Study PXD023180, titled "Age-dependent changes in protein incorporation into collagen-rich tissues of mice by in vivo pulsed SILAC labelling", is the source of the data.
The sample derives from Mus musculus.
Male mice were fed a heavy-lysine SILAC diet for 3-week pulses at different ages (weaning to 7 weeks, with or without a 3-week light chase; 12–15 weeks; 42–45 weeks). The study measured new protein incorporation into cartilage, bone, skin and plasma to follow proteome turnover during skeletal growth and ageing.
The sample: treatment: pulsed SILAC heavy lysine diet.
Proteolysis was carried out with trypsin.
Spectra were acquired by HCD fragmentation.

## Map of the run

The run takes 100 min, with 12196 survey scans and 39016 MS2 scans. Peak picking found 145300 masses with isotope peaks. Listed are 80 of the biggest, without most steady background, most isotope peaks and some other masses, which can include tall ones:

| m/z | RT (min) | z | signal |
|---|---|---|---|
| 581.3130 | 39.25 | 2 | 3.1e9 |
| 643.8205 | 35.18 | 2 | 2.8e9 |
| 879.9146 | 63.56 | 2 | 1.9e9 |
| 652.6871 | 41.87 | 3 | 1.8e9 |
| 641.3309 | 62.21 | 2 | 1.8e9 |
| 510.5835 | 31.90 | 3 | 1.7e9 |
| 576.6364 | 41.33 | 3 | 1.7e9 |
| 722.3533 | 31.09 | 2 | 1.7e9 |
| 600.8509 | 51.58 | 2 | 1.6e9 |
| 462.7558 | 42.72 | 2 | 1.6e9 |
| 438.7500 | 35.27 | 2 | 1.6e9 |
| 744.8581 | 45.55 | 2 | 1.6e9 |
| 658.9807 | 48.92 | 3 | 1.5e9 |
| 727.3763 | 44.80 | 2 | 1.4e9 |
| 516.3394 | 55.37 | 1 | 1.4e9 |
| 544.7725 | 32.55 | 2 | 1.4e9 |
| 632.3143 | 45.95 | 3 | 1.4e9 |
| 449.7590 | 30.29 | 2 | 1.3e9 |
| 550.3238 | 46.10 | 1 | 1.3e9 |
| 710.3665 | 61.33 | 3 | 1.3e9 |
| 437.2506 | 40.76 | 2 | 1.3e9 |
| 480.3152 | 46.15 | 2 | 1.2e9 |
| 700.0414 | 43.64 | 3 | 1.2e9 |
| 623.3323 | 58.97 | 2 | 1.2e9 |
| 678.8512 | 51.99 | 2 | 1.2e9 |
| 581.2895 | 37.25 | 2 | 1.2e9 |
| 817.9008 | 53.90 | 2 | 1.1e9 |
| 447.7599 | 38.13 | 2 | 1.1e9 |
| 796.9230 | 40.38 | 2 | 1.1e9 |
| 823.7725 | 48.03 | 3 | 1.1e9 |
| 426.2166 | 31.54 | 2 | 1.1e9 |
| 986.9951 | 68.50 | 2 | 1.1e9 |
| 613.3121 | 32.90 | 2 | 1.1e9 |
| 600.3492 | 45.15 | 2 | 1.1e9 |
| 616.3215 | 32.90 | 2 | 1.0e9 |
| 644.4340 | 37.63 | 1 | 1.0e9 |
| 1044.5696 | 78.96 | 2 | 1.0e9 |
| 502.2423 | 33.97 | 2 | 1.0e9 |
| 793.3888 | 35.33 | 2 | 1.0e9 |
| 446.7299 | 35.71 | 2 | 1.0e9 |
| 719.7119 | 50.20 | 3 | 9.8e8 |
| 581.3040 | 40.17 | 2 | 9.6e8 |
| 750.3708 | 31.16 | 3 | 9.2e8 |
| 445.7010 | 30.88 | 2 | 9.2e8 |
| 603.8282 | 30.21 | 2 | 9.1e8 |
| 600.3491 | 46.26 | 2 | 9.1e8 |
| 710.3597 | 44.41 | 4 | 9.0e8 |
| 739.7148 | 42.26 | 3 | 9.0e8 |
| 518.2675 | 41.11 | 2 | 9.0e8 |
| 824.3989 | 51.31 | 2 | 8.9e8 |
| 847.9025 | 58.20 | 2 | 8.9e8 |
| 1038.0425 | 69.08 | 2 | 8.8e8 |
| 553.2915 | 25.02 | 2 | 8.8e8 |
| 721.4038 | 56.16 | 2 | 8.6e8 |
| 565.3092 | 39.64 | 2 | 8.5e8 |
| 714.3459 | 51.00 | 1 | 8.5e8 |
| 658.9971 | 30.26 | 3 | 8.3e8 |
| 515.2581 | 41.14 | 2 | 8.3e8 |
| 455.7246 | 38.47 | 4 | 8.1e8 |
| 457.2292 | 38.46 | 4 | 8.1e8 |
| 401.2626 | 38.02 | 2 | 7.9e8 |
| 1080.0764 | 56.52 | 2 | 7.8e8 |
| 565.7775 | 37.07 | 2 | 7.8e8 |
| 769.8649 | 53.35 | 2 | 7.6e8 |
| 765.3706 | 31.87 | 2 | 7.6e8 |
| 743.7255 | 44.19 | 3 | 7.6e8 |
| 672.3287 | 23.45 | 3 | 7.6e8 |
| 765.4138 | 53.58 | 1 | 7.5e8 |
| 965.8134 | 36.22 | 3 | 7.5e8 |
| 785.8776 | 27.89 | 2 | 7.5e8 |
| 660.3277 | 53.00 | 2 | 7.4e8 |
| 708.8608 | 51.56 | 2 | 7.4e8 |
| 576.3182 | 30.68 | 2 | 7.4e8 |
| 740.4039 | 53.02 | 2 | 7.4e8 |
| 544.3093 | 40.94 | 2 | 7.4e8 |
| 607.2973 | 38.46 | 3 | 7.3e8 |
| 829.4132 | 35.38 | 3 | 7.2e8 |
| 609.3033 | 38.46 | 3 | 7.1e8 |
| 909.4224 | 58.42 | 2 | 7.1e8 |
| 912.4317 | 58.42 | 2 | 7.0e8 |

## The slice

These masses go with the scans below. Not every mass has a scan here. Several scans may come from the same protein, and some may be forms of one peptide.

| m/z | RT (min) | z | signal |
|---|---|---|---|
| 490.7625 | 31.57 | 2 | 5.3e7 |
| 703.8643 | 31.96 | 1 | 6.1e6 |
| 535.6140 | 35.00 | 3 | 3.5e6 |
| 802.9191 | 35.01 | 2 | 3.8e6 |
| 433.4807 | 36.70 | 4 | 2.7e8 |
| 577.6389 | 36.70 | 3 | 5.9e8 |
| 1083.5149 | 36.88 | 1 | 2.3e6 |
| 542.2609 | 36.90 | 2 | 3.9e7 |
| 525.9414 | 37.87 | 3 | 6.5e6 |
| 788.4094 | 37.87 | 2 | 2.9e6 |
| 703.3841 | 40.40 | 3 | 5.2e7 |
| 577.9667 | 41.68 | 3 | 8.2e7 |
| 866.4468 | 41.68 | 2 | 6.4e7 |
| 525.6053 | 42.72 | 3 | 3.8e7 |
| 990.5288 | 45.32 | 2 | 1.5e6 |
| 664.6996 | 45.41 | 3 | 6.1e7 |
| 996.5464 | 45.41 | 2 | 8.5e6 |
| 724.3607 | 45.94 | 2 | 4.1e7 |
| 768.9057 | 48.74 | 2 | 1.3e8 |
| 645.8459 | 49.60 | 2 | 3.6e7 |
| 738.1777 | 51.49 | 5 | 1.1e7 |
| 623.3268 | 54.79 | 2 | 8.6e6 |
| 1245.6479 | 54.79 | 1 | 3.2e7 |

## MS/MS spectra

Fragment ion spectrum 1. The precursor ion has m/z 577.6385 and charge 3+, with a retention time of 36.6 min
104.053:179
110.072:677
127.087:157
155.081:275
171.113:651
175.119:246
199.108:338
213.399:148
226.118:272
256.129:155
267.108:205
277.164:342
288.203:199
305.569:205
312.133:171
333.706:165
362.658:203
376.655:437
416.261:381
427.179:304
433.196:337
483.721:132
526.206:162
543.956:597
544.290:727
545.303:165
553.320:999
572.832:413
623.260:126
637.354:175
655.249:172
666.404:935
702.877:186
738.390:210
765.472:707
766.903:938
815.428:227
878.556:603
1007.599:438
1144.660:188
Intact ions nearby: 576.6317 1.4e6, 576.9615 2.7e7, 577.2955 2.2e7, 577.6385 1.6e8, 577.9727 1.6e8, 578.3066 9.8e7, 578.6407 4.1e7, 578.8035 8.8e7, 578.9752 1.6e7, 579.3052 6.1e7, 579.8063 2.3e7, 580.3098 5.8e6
Leading candidate: TPGAMEHELVLHQLR, 99%
Matched peaks: Imm-M 104.053, Imm-H 110.072, internal-PG-CO 127.087, internal-PG 155.081, a2 171.113, y1 175.119, b2 199.108, internal-PGA 226.118, b3 256.129, internal-EH 267.108, y4++ 277.164, y2 288.203, y5++ 333.706, b7++ 362.658, y3 416.261, b8++ 427.179, b9++ 483.721, y14+++ 543.956, y14+++ 13C 544.290, y4 553.320, y9++ 572.832, internal-PGAMEH 623.260, y10++ 637.354, y5 666.404, y11++ 702.877, y12++ 738.390, y6 765.472, y13++ 766.903, y14++ 815.428, y7 878.556, y8 1007.599, y9 1144.660

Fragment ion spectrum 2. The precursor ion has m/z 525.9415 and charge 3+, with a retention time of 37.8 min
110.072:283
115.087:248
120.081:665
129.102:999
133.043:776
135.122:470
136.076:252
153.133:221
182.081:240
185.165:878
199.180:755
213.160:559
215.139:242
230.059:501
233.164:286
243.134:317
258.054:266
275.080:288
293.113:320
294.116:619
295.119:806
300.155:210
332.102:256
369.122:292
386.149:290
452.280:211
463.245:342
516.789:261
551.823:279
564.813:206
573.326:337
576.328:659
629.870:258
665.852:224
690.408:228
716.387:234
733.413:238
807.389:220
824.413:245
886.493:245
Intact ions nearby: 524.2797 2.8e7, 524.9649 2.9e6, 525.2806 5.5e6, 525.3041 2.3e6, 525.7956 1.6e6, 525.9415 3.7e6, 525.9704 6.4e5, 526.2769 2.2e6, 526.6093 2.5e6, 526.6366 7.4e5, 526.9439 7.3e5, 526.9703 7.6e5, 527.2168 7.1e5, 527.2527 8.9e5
Leading candidate: C[Carbamidomethyl]NGVLEGIR[Deamidated]IC[Carbamidomethyl]RK, 90%
Matched peaks: y1-H2O 129.102, a1 133.043, b2-NH3 258.054, b2 275.080, internal-LEG 300.155, b3 332.102, y3 463.245, y8++ 516.789, y9-NH3++ 564.813, y9++ 573.326, y4 576.328, y5-NH3 716.387, y5 733.413, y7-NH3 886.493

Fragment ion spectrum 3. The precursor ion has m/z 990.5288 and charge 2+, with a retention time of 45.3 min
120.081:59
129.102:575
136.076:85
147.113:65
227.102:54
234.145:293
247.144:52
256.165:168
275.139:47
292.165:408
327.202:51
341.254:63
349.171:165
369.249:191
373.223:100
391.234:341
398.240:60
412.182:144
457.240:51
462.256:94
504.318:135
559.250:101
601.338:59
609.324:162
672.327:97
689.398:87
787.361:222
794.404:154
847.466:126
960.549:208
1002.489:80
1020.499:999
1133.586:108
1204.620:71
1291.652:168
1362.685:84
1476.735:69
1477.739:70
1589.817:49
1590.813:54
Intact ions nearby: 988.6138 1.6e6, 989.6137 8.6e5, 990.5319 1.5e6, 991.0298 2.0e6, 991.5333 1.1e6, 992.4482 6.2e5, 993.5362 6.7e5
Leading candidate: YKVLNASAIPEGQFIDSK, 99%
Matched peaks: Imm-F 120.081, y1-H2O 129.102, Imm-Y 136.076, y1 147.113, internal-PE 227.102, y2 234.145, b2-NH3 275.139, b2 292.165, internal-VLN 327.202, internal-KVL 341.254, y3 349.171, b3-H2O 373.223, b3 391.234, internal-VLNA 398.240, internal-PEGQ 412.182, y4 462.256, b4 504.318, internal-PEGQF 559.250, b5-NH3 601.338, y5 609.324, b6 689.398, y7 794.404, b8 847.466, b9 960.549, y9-H2O 1002.489, y9 1020.499, y10 1133.586, y11 1204.620, y12 1291.652, y13 1362.685, y14 1476.735, y14 13C 1477.739, y15 1589.817, y15 13C 1590.813

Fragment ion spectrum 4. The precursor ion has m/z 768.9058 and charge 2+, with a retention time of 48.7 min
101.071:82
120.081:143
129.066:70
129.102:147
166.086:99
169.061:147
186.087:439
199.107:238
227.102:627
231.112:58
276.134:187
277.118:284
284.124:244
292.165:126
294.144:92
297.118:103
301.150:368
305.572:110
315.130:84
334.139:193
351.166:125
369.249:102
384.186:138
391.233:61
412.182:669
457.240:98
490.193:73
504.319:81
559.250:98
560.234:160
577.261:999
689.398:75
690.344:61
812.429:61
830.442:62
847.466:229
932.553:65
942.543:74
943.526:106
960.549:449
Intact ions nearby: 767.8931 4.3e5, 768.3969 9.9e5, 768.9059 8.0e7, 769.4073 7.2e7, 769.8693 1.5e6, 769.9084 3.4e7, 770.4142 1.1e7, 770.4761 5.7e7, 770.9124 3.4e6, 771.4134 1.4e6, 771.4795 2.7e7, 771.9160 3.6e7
Relative to scan 3, the neutral mass is about 443.25 Da lighter. Shared peaks include scan 3's b2, b3, b4, b6, b8 and b9. Moved by the same mass: that scan's y7 to 351.166 (y3 here), y9 to 577.261 (y5 here), y10 to 690.344 (y6 here).
Leading candidate: YKVLNASAIPEGQF, 99%
Matched peaks: Imm-Q 101.071, Imm-F 120.081, y1 166.086, internal-NA 186.087, internal-PE-CO 199.107, internal-PE 227.102, y2-H2O 276.134, y2-NH3 277.118, internal-PEG 284.124, b2 292.165, y2 294.144, internal-EGQ-H2O 297.118, internal-EGQ 315.130, y3-NH3 334.139, y3 351.166, b3 391.233, internal-PEGQ 412.182, b4 504.319, y5-H2O 559.250, y5-NH3 560.234, y5 577.261, b6 689.398, y6 690.344, b8-NH3 830.442, b8 847.466, a9 932.553, b9-H2O 942.543, b9-NH3 943.526, b9 960.549

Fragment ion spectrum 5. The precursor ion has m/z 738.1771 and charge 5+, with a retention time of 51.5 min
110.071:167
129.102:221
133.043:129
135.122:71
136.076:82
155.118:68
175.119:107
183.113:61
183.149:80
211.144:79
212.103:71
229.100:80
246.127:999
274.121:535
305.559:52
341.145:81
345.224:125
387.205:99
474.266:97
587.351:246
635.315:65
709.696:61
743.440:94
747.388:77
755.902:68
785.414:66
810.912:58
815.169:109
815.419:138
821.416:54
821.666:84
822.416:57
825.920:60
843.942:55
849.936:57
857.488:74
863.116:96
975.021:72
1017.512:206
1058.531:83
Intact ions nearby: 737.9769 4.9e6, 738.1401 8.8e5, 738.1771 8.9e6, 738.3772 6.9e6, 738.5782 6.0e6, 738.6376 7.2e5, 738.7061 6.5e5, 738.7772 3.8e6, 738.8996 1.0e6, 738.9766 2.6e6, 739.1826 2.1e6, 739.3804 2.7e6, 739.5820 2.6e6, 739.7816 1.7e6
Leading candidate: C[Carbamidomethyl]IIPN[Deamidated]ETKTPGAMEHELVLHQLRC[Carbamidomethyl]NGVLEGIR selected as M+1, 65%; else C[Carbamidomethyl]IIPNETKTPGAMEHELVLHQ[Deamidated]LRC[Carbamidomethyl]NGVLEGIR selected as M+1, 10%; else C[Carbamidomethyl]IIPNETKTPGAMEHELVLHQLRC[Carbamidomethyl]N[Deamidated]GVLEGIR selected as M+1, 5%; else something unlisted, 20%
Matched peaks (first sequence): Imm-H 110.071, a1 133.043, y1 175.119, internal-IP-CO 183.149, internal-IP 211.144, a2 246.127, b2 274.121, y3 345.224, b3 387.205, y4 474.266, y5 587.351, y7 743.440, y8 857.488, y9 1017.512

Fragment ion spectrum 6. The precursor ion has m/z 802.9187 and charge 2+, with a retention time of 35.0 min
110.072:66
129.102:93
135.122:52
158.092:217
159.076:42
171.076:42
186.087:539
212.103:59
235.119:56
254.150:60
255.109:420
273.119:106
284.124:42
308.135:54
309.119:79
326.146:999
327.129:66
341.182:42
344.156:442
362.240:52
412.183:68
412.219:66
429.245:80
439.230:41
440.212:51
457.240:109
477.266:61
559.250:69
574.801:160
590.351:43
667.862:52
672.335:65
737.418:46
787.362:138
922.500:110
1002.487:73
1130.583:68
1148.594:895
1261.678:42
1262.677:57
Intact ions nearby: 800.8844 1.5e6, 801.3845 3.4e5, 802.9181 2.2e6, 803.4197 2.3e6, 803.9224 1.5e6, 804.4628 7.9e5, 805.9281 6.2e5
Leading candidate: NASAIPEGQFIDSKK, 99%
Matched peaks: y1-H2O 129.102, a2 158.092, internal-AS 159.076, b2 186.087, b3-H2O 255.109, b3 273.119, internal-PEG 284.124, b4-H2O 326.146, b4-NH3 327.129, b4 344.156, y3 362.240, internal-PEGQ 412.183, a5 429.245, b5-H2O 439.230, b5-NH3 440.212, b5 457.240, y4 477.266, internal-PEGQF 559.250, y10++ 574.801, y5 590.351, internal-PEGQFI 672.335, y6 737.418, y8 922.500, y10-H2O 1130.583, y10 1148.594, y11 1261.678, y11 13C 1262.677

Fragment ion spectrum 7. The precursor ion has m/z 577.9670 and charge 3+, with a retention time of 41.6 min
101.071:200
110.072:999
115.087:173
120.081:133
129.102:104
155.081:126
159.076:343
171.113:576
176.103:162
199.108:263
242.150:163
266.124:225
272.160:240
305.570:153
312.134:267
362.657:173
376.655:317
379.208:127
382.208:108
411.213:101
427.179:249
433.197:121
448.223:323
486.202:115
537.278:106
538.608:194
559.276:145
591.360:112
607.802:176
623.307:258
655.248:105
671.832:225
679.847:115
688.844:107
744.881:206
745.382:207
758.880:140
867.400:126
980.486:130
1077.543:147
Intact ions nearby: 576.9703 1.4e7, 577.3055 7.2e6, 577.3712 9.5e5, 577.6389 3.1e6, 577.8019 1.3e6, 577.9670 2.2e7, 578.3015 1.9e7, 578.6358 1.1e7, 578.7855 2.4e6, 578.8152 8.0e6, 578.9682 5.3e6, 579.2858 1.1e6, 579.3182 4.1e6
Leading candidate: TPGAMEHELVLHQLR[Deamidated], 40%; else something unlisted, 60%
Matched peaks: Imm-Q 101.071, Imm-H 110.072, y1-NH3 159.076, a2 171.113, y1 176.103, b2 199.108, y2-NH3 272.160, b7++ 362.657, internal-LHQ 379.208, b8++ 427.179, internal-PGAME 486.202, y4-NH3 537.278, y13-NH3++ 758.880

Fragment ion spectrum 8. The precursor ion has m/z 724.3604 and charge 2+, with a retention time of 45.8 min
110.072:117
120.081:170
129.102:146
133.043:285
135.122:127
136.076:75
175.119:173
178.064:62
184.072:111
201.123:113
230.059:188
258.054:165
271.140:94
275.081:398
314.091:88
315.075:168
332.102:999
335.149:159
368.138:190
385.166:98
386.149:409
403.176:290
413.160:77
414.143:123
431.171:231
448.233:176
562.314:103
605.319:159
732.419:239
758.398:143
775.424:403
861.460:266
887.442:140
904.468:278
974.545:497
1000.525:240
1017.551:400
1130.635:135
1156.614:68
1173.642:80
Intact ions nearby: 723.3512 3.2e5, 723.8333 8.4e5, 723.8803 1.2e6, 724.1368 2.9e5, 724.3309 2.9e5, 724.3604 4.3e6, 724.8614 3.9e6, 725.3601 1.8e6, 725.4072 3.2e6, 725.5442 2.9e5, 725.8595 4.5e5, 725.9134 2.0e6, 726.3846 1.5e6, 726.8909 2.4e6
Against scan 2, this peptide measures about 128.10 Da lighter. Shared peaks include scan 2's b2 and b3. Shifted by that mass: scan 2's y3 to 335.149 (y2 here), y4 to 448.233 (y3 here), y5 to 605.319 (y4 here).
Leading candidate: C[Carbamidomethyl]NGVLEGIR[Deamidated]IC[Carbamidomethyl]R, 90%
Matched peaks: a1 133.043, y1 175.119, b2-NH3 258.054, internal-NGV 271.140, b2 275.081, b3-H2O 314.091, b3-NH3 315.075, b3 332.102, y2 335.149, a4 403.176, b4-H2O 413.160, b4-NH3 414.143, b4 431.171, y3 448.233, y4 605.319, y6-NH3 758.398, y6 775.424, y7-NH3 887.442, y7 904.468, y8-NH3 1000.525, y8 1017.551, y10-NH3 1156.614, y10 1173.642

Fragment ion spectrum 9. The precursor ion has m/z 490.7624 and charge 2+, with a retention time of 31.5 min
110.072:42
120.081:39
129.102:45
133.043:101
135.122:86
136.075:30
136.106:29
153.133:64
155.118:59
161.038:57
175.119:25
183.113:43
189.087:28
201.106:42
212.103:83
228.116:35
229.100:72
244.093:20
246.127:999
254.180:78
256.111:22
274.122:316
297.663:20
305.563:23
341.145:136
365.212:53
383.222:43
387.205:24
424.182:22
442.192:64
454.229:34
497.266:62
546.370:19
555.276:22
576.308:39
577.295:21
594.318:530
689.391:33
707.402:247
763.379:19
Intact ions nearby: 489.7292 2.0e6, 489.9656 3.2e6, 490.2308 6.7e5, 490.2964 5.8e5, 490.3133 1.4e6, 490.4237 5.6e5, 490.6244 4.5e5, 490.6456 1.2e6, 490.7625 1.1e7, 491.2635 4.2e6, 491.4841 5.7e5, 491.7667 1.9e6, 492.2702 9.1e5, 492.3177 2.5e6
Leading candidate: C[Carbamidomethyl]IIPNETK[Label:13C(6)], 50%; else C[Carbamidomethyl]LIPNETK[Label:13C(6)], 50%
The sequence fits with Ile and with Leu.
Matched peaks (first sequence): a1 133.043, y1-H2O 135.122, y1-NH3 136.106, y1 153.133, internal-PN 212.103, internal-NE 244.093, a2 246.127, y2 254.180, b2-H2O 256.111, b2 274.122, y5++ 297.663, internal-PNE 341.145, y3-H2O 365.212, y3 383.222, b3 387.205, internal-PNET 442.192, internal-IPNE 454.229, y4 497.266, y5-H2O 576.308, y5-NH3 577.295, y5 594.318, y6-H2O 689.391, y6 707.402

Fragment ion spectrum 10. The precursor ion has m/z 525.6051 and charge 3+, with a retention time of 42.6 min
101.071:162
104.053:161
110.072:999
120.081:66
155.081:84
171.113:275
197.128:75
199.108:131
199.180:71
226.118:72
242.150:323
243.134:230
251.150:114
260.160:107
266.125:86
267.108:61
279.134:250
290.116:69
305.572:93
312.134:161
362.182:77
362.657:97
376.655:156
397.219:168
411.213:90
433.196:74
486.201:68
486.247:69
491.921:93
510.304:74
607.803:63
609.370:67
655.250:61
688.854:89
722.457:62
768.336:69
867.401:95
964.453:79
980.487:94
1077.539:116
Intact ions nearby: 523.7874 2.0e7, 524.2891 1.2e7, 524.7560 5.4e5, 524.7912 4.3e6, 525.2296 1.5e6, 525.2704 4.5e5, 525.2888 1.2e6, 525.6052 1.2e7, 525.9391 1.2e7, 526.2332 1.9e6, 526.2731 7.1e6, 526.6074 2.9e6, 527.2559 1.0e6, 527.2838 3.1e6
Against scan 1, this peptide measures about 156.10 Da lighter. The peaks in common include scan 1's b2 and b7++. Moved by the same mass: that scan's y3 to 260.160 (y2 here), y4 to 397.219 (y3 here), y5 to 510.304 (y4 here), y6 to 609.370 (y5 here), y7 to 722.457 (y6 here).
Leading candidate: TPGAMEHELVLHQL, 99%
Matched peaks: Imm-Q 101.071, Imm-M 104.053, Imm-H 110.072, internal-PG 155.081, a2 171.113, b2 199.108, internal-PGA 226.118, y2-H2O 242.150, y2-NH3 243.134, internal-LH 251.150, y2 260.160, internal-HQ 266.125, internal-EH 267.108, b7++ 362.657, y3 397.219, internal-PGAME 486.201, y13+++ 491.921, y4 510.304, y5 609.370, y12++ 688.854, y6 722.457

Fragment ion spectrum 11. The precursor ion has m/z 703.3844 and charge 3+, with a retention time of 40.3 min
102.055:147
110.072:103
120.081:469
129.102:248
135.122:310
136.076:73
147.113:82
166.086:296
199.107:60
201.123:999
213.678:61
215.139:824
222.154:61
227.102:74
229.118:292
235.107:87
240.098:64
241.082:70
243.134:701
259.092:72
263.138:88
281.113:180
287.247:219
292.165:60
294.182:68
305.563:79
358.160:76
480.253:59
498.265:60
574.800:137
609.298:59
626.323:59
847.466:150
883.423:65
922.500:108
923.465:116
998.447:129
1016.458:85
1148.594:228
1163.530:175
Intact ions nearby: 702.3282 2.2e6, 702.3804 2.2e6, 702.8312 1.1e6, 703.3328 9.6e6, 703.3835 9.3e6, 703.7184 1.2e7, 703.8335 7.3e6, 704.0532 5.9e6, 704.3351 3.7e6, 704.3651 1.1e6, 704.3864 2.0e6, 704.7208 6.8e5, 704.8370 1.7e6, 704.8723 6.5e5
Against scan 3, this peptide measures about 128.09 Da heavier. The peaks in common include that scan's b2, b8 and y1. Moved by the same mass: that scan's y7 to 922.500 (y8 here), y9 to 1148.594 (y10 here).
Leading candidate: YKVLNASAIPEGQFIDSKK, 90%
Matched peaks: Imm-E 102.055, Imm-F 120.081, y1-H2O 129.102, Imm-Y 136.076, y1 147.113, b2 292.165, y10++ 574.800, b8 847.466, y8 922.500, y10 1148.594

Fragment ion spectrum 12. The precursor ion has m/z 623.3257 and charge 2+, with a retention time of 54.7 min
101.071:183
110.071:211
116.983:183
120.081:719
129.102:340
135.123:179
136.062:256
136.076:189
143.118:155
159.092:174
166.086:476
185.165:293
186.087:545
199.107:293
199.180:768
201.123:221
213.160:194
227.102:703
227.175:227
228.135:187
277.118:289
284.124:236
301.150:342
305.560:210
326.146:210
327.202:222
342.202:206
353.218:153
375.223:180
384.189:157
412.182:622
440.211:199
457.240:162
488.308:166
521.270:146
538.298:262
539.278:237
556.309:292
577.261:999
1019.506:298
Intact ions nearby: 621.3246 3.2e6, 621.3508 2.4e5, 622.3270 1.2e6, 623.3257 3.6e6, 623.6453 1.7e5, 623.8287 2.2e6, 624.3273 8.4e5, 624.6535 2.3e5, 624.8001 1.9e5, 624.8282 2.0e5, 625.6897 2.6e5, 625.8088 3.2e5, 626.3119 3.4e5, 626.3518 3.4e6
Relative to scan 4, the neutral mass is about 291.16 Da lighter. The peaks in common include scan 4's y1 and y5. Moved by the same mass: that scan's b4 to 213.160 (b2 here), b8 to 556.309 (b6 here).
Leading candidate: VLNASAIPEGQF, 85%; else something unlisted, 15%
Matched peaks: Imm-Q 101.071, Imm-F 120.081, y1 166.086, a2 185.165, b2 213.160, y2-NH3 277.118, internal-PEG 284.124, b3 327.202, internal-PEGQ 412.182, b6-H2O 538.298, b6-NH3 539.278, b6 556.309, y5 577.261

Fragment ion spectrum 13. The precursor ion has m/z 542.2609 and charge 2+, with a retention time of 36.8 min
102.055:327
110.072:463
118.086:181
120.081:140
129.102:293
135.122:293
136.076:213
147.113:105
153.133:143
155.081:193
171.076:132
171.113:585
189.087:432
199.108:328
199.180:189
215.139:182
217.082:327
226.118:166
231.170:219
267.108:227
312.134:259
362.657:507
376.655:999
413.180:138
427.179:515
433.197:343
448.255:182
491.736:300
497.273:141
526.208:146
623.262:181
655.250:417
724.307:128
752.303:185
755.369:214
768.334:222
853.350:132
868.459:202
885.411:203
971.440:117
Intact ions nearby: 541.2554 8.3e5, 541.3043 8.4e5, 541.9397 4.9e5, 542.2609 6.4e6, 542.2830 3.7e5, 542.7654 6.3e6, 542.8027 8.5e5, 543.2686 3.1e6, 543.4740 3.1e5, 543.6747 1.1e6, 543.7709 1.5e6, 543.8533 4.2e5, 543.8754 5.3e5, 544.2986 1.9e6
Against scan 10, this peptide measures about 491.29 Da lighter. Shared peaks include scan 10's b2 and b7++. Moved by the same mass: that scan's y5 to 118.086 (y1 here), y6 to 231.170 (y2 here).
Leading candidate: TPGAMEHELV, 99%
Matched peaks: Imm-E 102.055, Imm-H 110.072, y1 118.086, a2 171.113, b2 199.108, internal-PGA 226.118, y2 231.170, b7++ 362.657, b8++ 427.179, y9++ 491.736, y4 497.273, internal-PGAMEH 623.262, b7 724.307, b8 853.350, y8 885.411

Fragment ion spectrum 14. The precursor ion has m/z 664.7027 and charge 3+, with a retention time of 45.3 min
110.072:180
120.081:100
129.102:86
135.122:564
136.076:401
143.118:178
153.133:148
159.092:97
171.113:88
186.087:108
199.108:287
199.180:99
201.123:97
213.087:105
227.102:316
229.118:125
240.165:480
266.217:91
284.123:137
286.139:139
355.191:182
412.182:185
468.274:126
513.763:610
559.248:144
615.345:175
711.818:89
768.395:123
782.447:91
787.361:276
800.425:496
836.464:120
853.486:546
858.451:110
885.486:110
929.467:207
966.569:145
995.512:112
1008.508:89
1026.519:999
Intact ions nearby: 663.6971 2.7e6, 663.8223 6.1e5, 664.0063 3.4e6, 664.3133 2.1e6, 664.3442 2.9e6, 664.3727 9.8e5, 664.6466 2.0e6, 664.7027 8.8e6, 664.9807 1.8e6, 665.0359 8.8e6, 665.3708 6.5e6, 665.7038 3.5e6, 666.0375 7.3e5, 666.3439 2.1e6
Leading candidate: YK[Label:13C(6)]VLNASAIPEGQFIDSK[Label:13C(6)], 99%
Matched peaks: Imm-F 120.081, y1-H2O 135.122, Imm-Y 136.076, y1 153.133, internal-NA 186.087, internal-PE-CO 199.108, internal-ID-CO 201.123, internal-PE 227.102, internal-ID 229.118, y2 240.165, internal-PEG 284.123, y3 355.191, internal-PEGQ 412.182, y4 468.274, y9++ 513.763, internal-PEGQF 559.248, y5 615.345, b7 782.447, y7 800.425, b8-NH3 836.464, b8 853.486, y8 929.467, b9 966.569, y9-H2O 1008.508, y9 1026.519

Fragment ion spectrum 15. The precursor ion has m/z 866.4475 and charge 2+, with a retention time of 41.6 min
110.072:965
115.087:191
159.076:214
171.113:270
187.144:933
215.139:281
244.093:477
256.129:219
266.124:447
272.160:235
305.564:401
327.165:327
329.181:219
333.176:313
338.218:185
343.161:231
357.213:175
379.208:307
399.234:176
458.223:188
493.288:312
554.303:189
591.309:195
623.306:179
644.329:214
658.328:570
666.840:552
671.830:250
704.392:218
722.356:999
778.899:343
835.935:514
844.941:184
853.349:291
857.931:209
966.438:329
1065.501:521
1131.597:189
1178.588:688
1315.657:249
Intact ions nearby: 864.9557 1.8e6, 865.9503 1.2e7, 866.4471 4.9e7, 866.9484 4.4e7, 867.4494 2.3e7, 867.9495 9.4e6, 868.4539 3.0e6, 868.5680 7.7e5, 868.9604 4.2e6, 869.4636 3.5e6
Leading candidate: TPGAMEHELVLHQLR[Deamidated], 90%
Matched peaks: Imm-H 110.072, y1-NH3 159.076, a2 171.113, b3 256.129, internal-HQ 266.124, y2-NH3 272.160, b4 327.165, internal-LHQ 379.208, y3-H2O 399.234, y4 554.303, b12++ 658.328, b13++ 722.356, b14++ 778.899, b8 853.349, p-NH3++ 857.931, b9 966.438, b10 1065.501, b11 1178.588, b12 1315.657

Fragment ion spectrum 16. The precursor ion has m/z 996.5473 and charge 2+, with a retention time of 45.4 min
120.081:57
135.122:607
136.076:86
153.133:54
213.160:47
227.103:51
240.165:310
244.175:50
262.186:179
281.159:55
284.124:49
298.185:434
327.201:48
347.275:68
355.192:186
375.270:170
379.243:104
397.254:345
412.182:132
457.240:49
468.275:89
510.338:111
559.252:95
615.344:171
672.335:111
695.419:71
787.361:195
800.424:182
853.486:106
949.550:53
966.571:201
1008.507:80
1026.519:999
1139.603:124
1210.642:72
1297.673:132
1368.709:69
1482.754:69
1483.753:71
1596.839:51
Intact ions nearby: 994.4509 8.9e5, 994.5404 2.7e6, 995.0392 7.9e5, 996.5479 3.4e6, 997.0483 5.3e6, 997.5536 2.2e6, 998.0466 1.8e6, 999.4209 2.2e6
The same neutral mass as scan 14, at another charge and at about the same time. Shared peaks include that scan's b9, y1, y2, y3, y4, y5, y7 and y9.
Leading candidate: YK[Label:13C(6)]VLNASAIPEGQFIDSK[Label:13C(6)], 99%
Matched peaks: Imm-F 120.081, y1-H2O 135.122, Imm-Y 136.076, y1 153.133, internal-VL 213.160, internal-PE 227.103, y2 240.165, b2-NH3 281.159, internal-PEG 284.124, b2 298.185, internal-VLN 327.201, internal-K[Label:13C(6)]VL 347.275, y3 355.192, b3-H2O 379.243, b3 397.254, internal-PEGQ 412.182, y4 468.275, b4 510.338, internal-PEGQF 559.252, y5 615.344, internal-PEGQFI 672.335, b6 695.419, y7 800.424, b8 853.486, b9-NH3 949.550, b9 966.571, y9-H2O 1008.507, y9 1026.519, y10 1139.603, y11 1210.642, y12 1297.673, y13 1368.709, y14 1482.754, y14 13C 1483.753

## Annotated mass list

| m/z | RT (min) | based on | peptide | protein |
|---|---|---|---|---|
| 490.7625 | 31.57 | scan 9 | C[Carbamidomethyl]IIPNETK[Label:13C(6)] (I or L uncertain) | Myh1 (or a close relative) |
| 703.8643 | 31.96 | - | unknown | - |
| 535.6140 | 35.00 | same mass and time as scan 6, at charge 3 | NASAIPEGQFIDSKK | Myh1 (or a close relative) |
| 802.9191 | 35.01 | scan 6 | NASAIPEGQFIDSKK | Myh1 (or a close relative) |
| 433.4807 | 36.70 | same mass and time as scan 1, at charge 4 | TPGAMEHELVLHQLR | Myh1 (or a close relative) |
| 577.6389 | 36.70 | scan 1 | TPGAMEHELVLHQLR | Myh1 (or a close relative) |
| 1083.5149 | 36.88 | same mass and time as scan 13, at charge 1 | TPGAMEHELV | Myh1 (or a close relative) |
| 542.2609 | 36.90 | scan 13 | TPGAMEHELV | Myh1 (or a close relative) |
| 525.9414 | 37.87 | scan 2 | C[Carbamidomethyl]NGVLEGIR[Deamidated]IC[Carbamidomethyl]RK | Myh1 (or a close relative) |
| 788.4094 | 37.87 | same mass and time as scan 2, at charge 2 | C[Carbamidomethyl]NGVLEGIR[Deamidated]IC[Carbamidomethyl]RK | Myh1 (or a close relative) |
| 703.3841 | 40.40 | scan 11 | YKVLNASAIPEGQFIDSKK | Myh1 (or a close relative) |
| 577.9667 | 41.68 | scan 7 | TPGAMEHELVLHQLR[Deamidated] (only a guess) | Myh1 (or a close relative), if the peptide is right |
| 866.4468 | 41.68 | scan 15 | TPGAMEHELVLHQLR[Deamidated] | Myh1 (or a close relative) |
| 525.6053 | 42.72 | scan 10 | TPGAMEHELVLHQL | Myh1 (or a close relative) |
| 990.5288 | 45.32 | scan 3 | YKVLNASAIPEGQFIDSK | Myh1 (or a close relative) |
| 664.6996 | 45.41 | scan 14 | YK[Label:13C(6)]VLNASAIPEGQFIDSK[Label:13C(6)] | Myh1 (or a close relative) |
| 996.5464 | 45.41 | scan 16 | YK[Label:13C(6)]VLNASAIPEGQFIDSK[Label:13C(6)] | Myh1 (or a close relative) |
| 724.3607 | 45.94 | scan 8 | C[Carbamidomethyl]NGVLEGIR[Deamidated]IC[Carbamidomethyl]R | Myh1 (or a close relative) |
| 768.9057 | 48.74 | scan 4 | YKVLNASAIPEGQF | Myh1 (or a close relative) |
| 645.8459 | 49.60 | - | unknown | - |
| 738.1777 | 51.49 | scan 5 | C[Carbamidomethyl]IIPN[Deamidated]ETKTPGAMEHELVLHQLRC[Carbamidomethyl]NGVLEGIR selected as M+1 (uncertain) | Myh1 (or a close relative), if the peptide is right |
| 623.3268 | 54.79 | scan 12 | VLNASAIPEGQF | Myh1 (or a close relative) |
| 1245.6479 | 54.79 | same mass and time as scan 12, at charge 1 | VLNASAIPEGQF | Myh1 (or a close relative) |

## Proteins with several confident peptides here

- Scans 1, 2, 3, 4, 6, 8, 9, 10, 11, 12, 13, 14, 15 and 16: 11 peptides of Myosin-1 (Myh1, Q5SX40). These scans cover residues 679-714 and 729-747 of its 1942 residues. Each could also come from a close relative. Scans 5 and 7 may belong here too.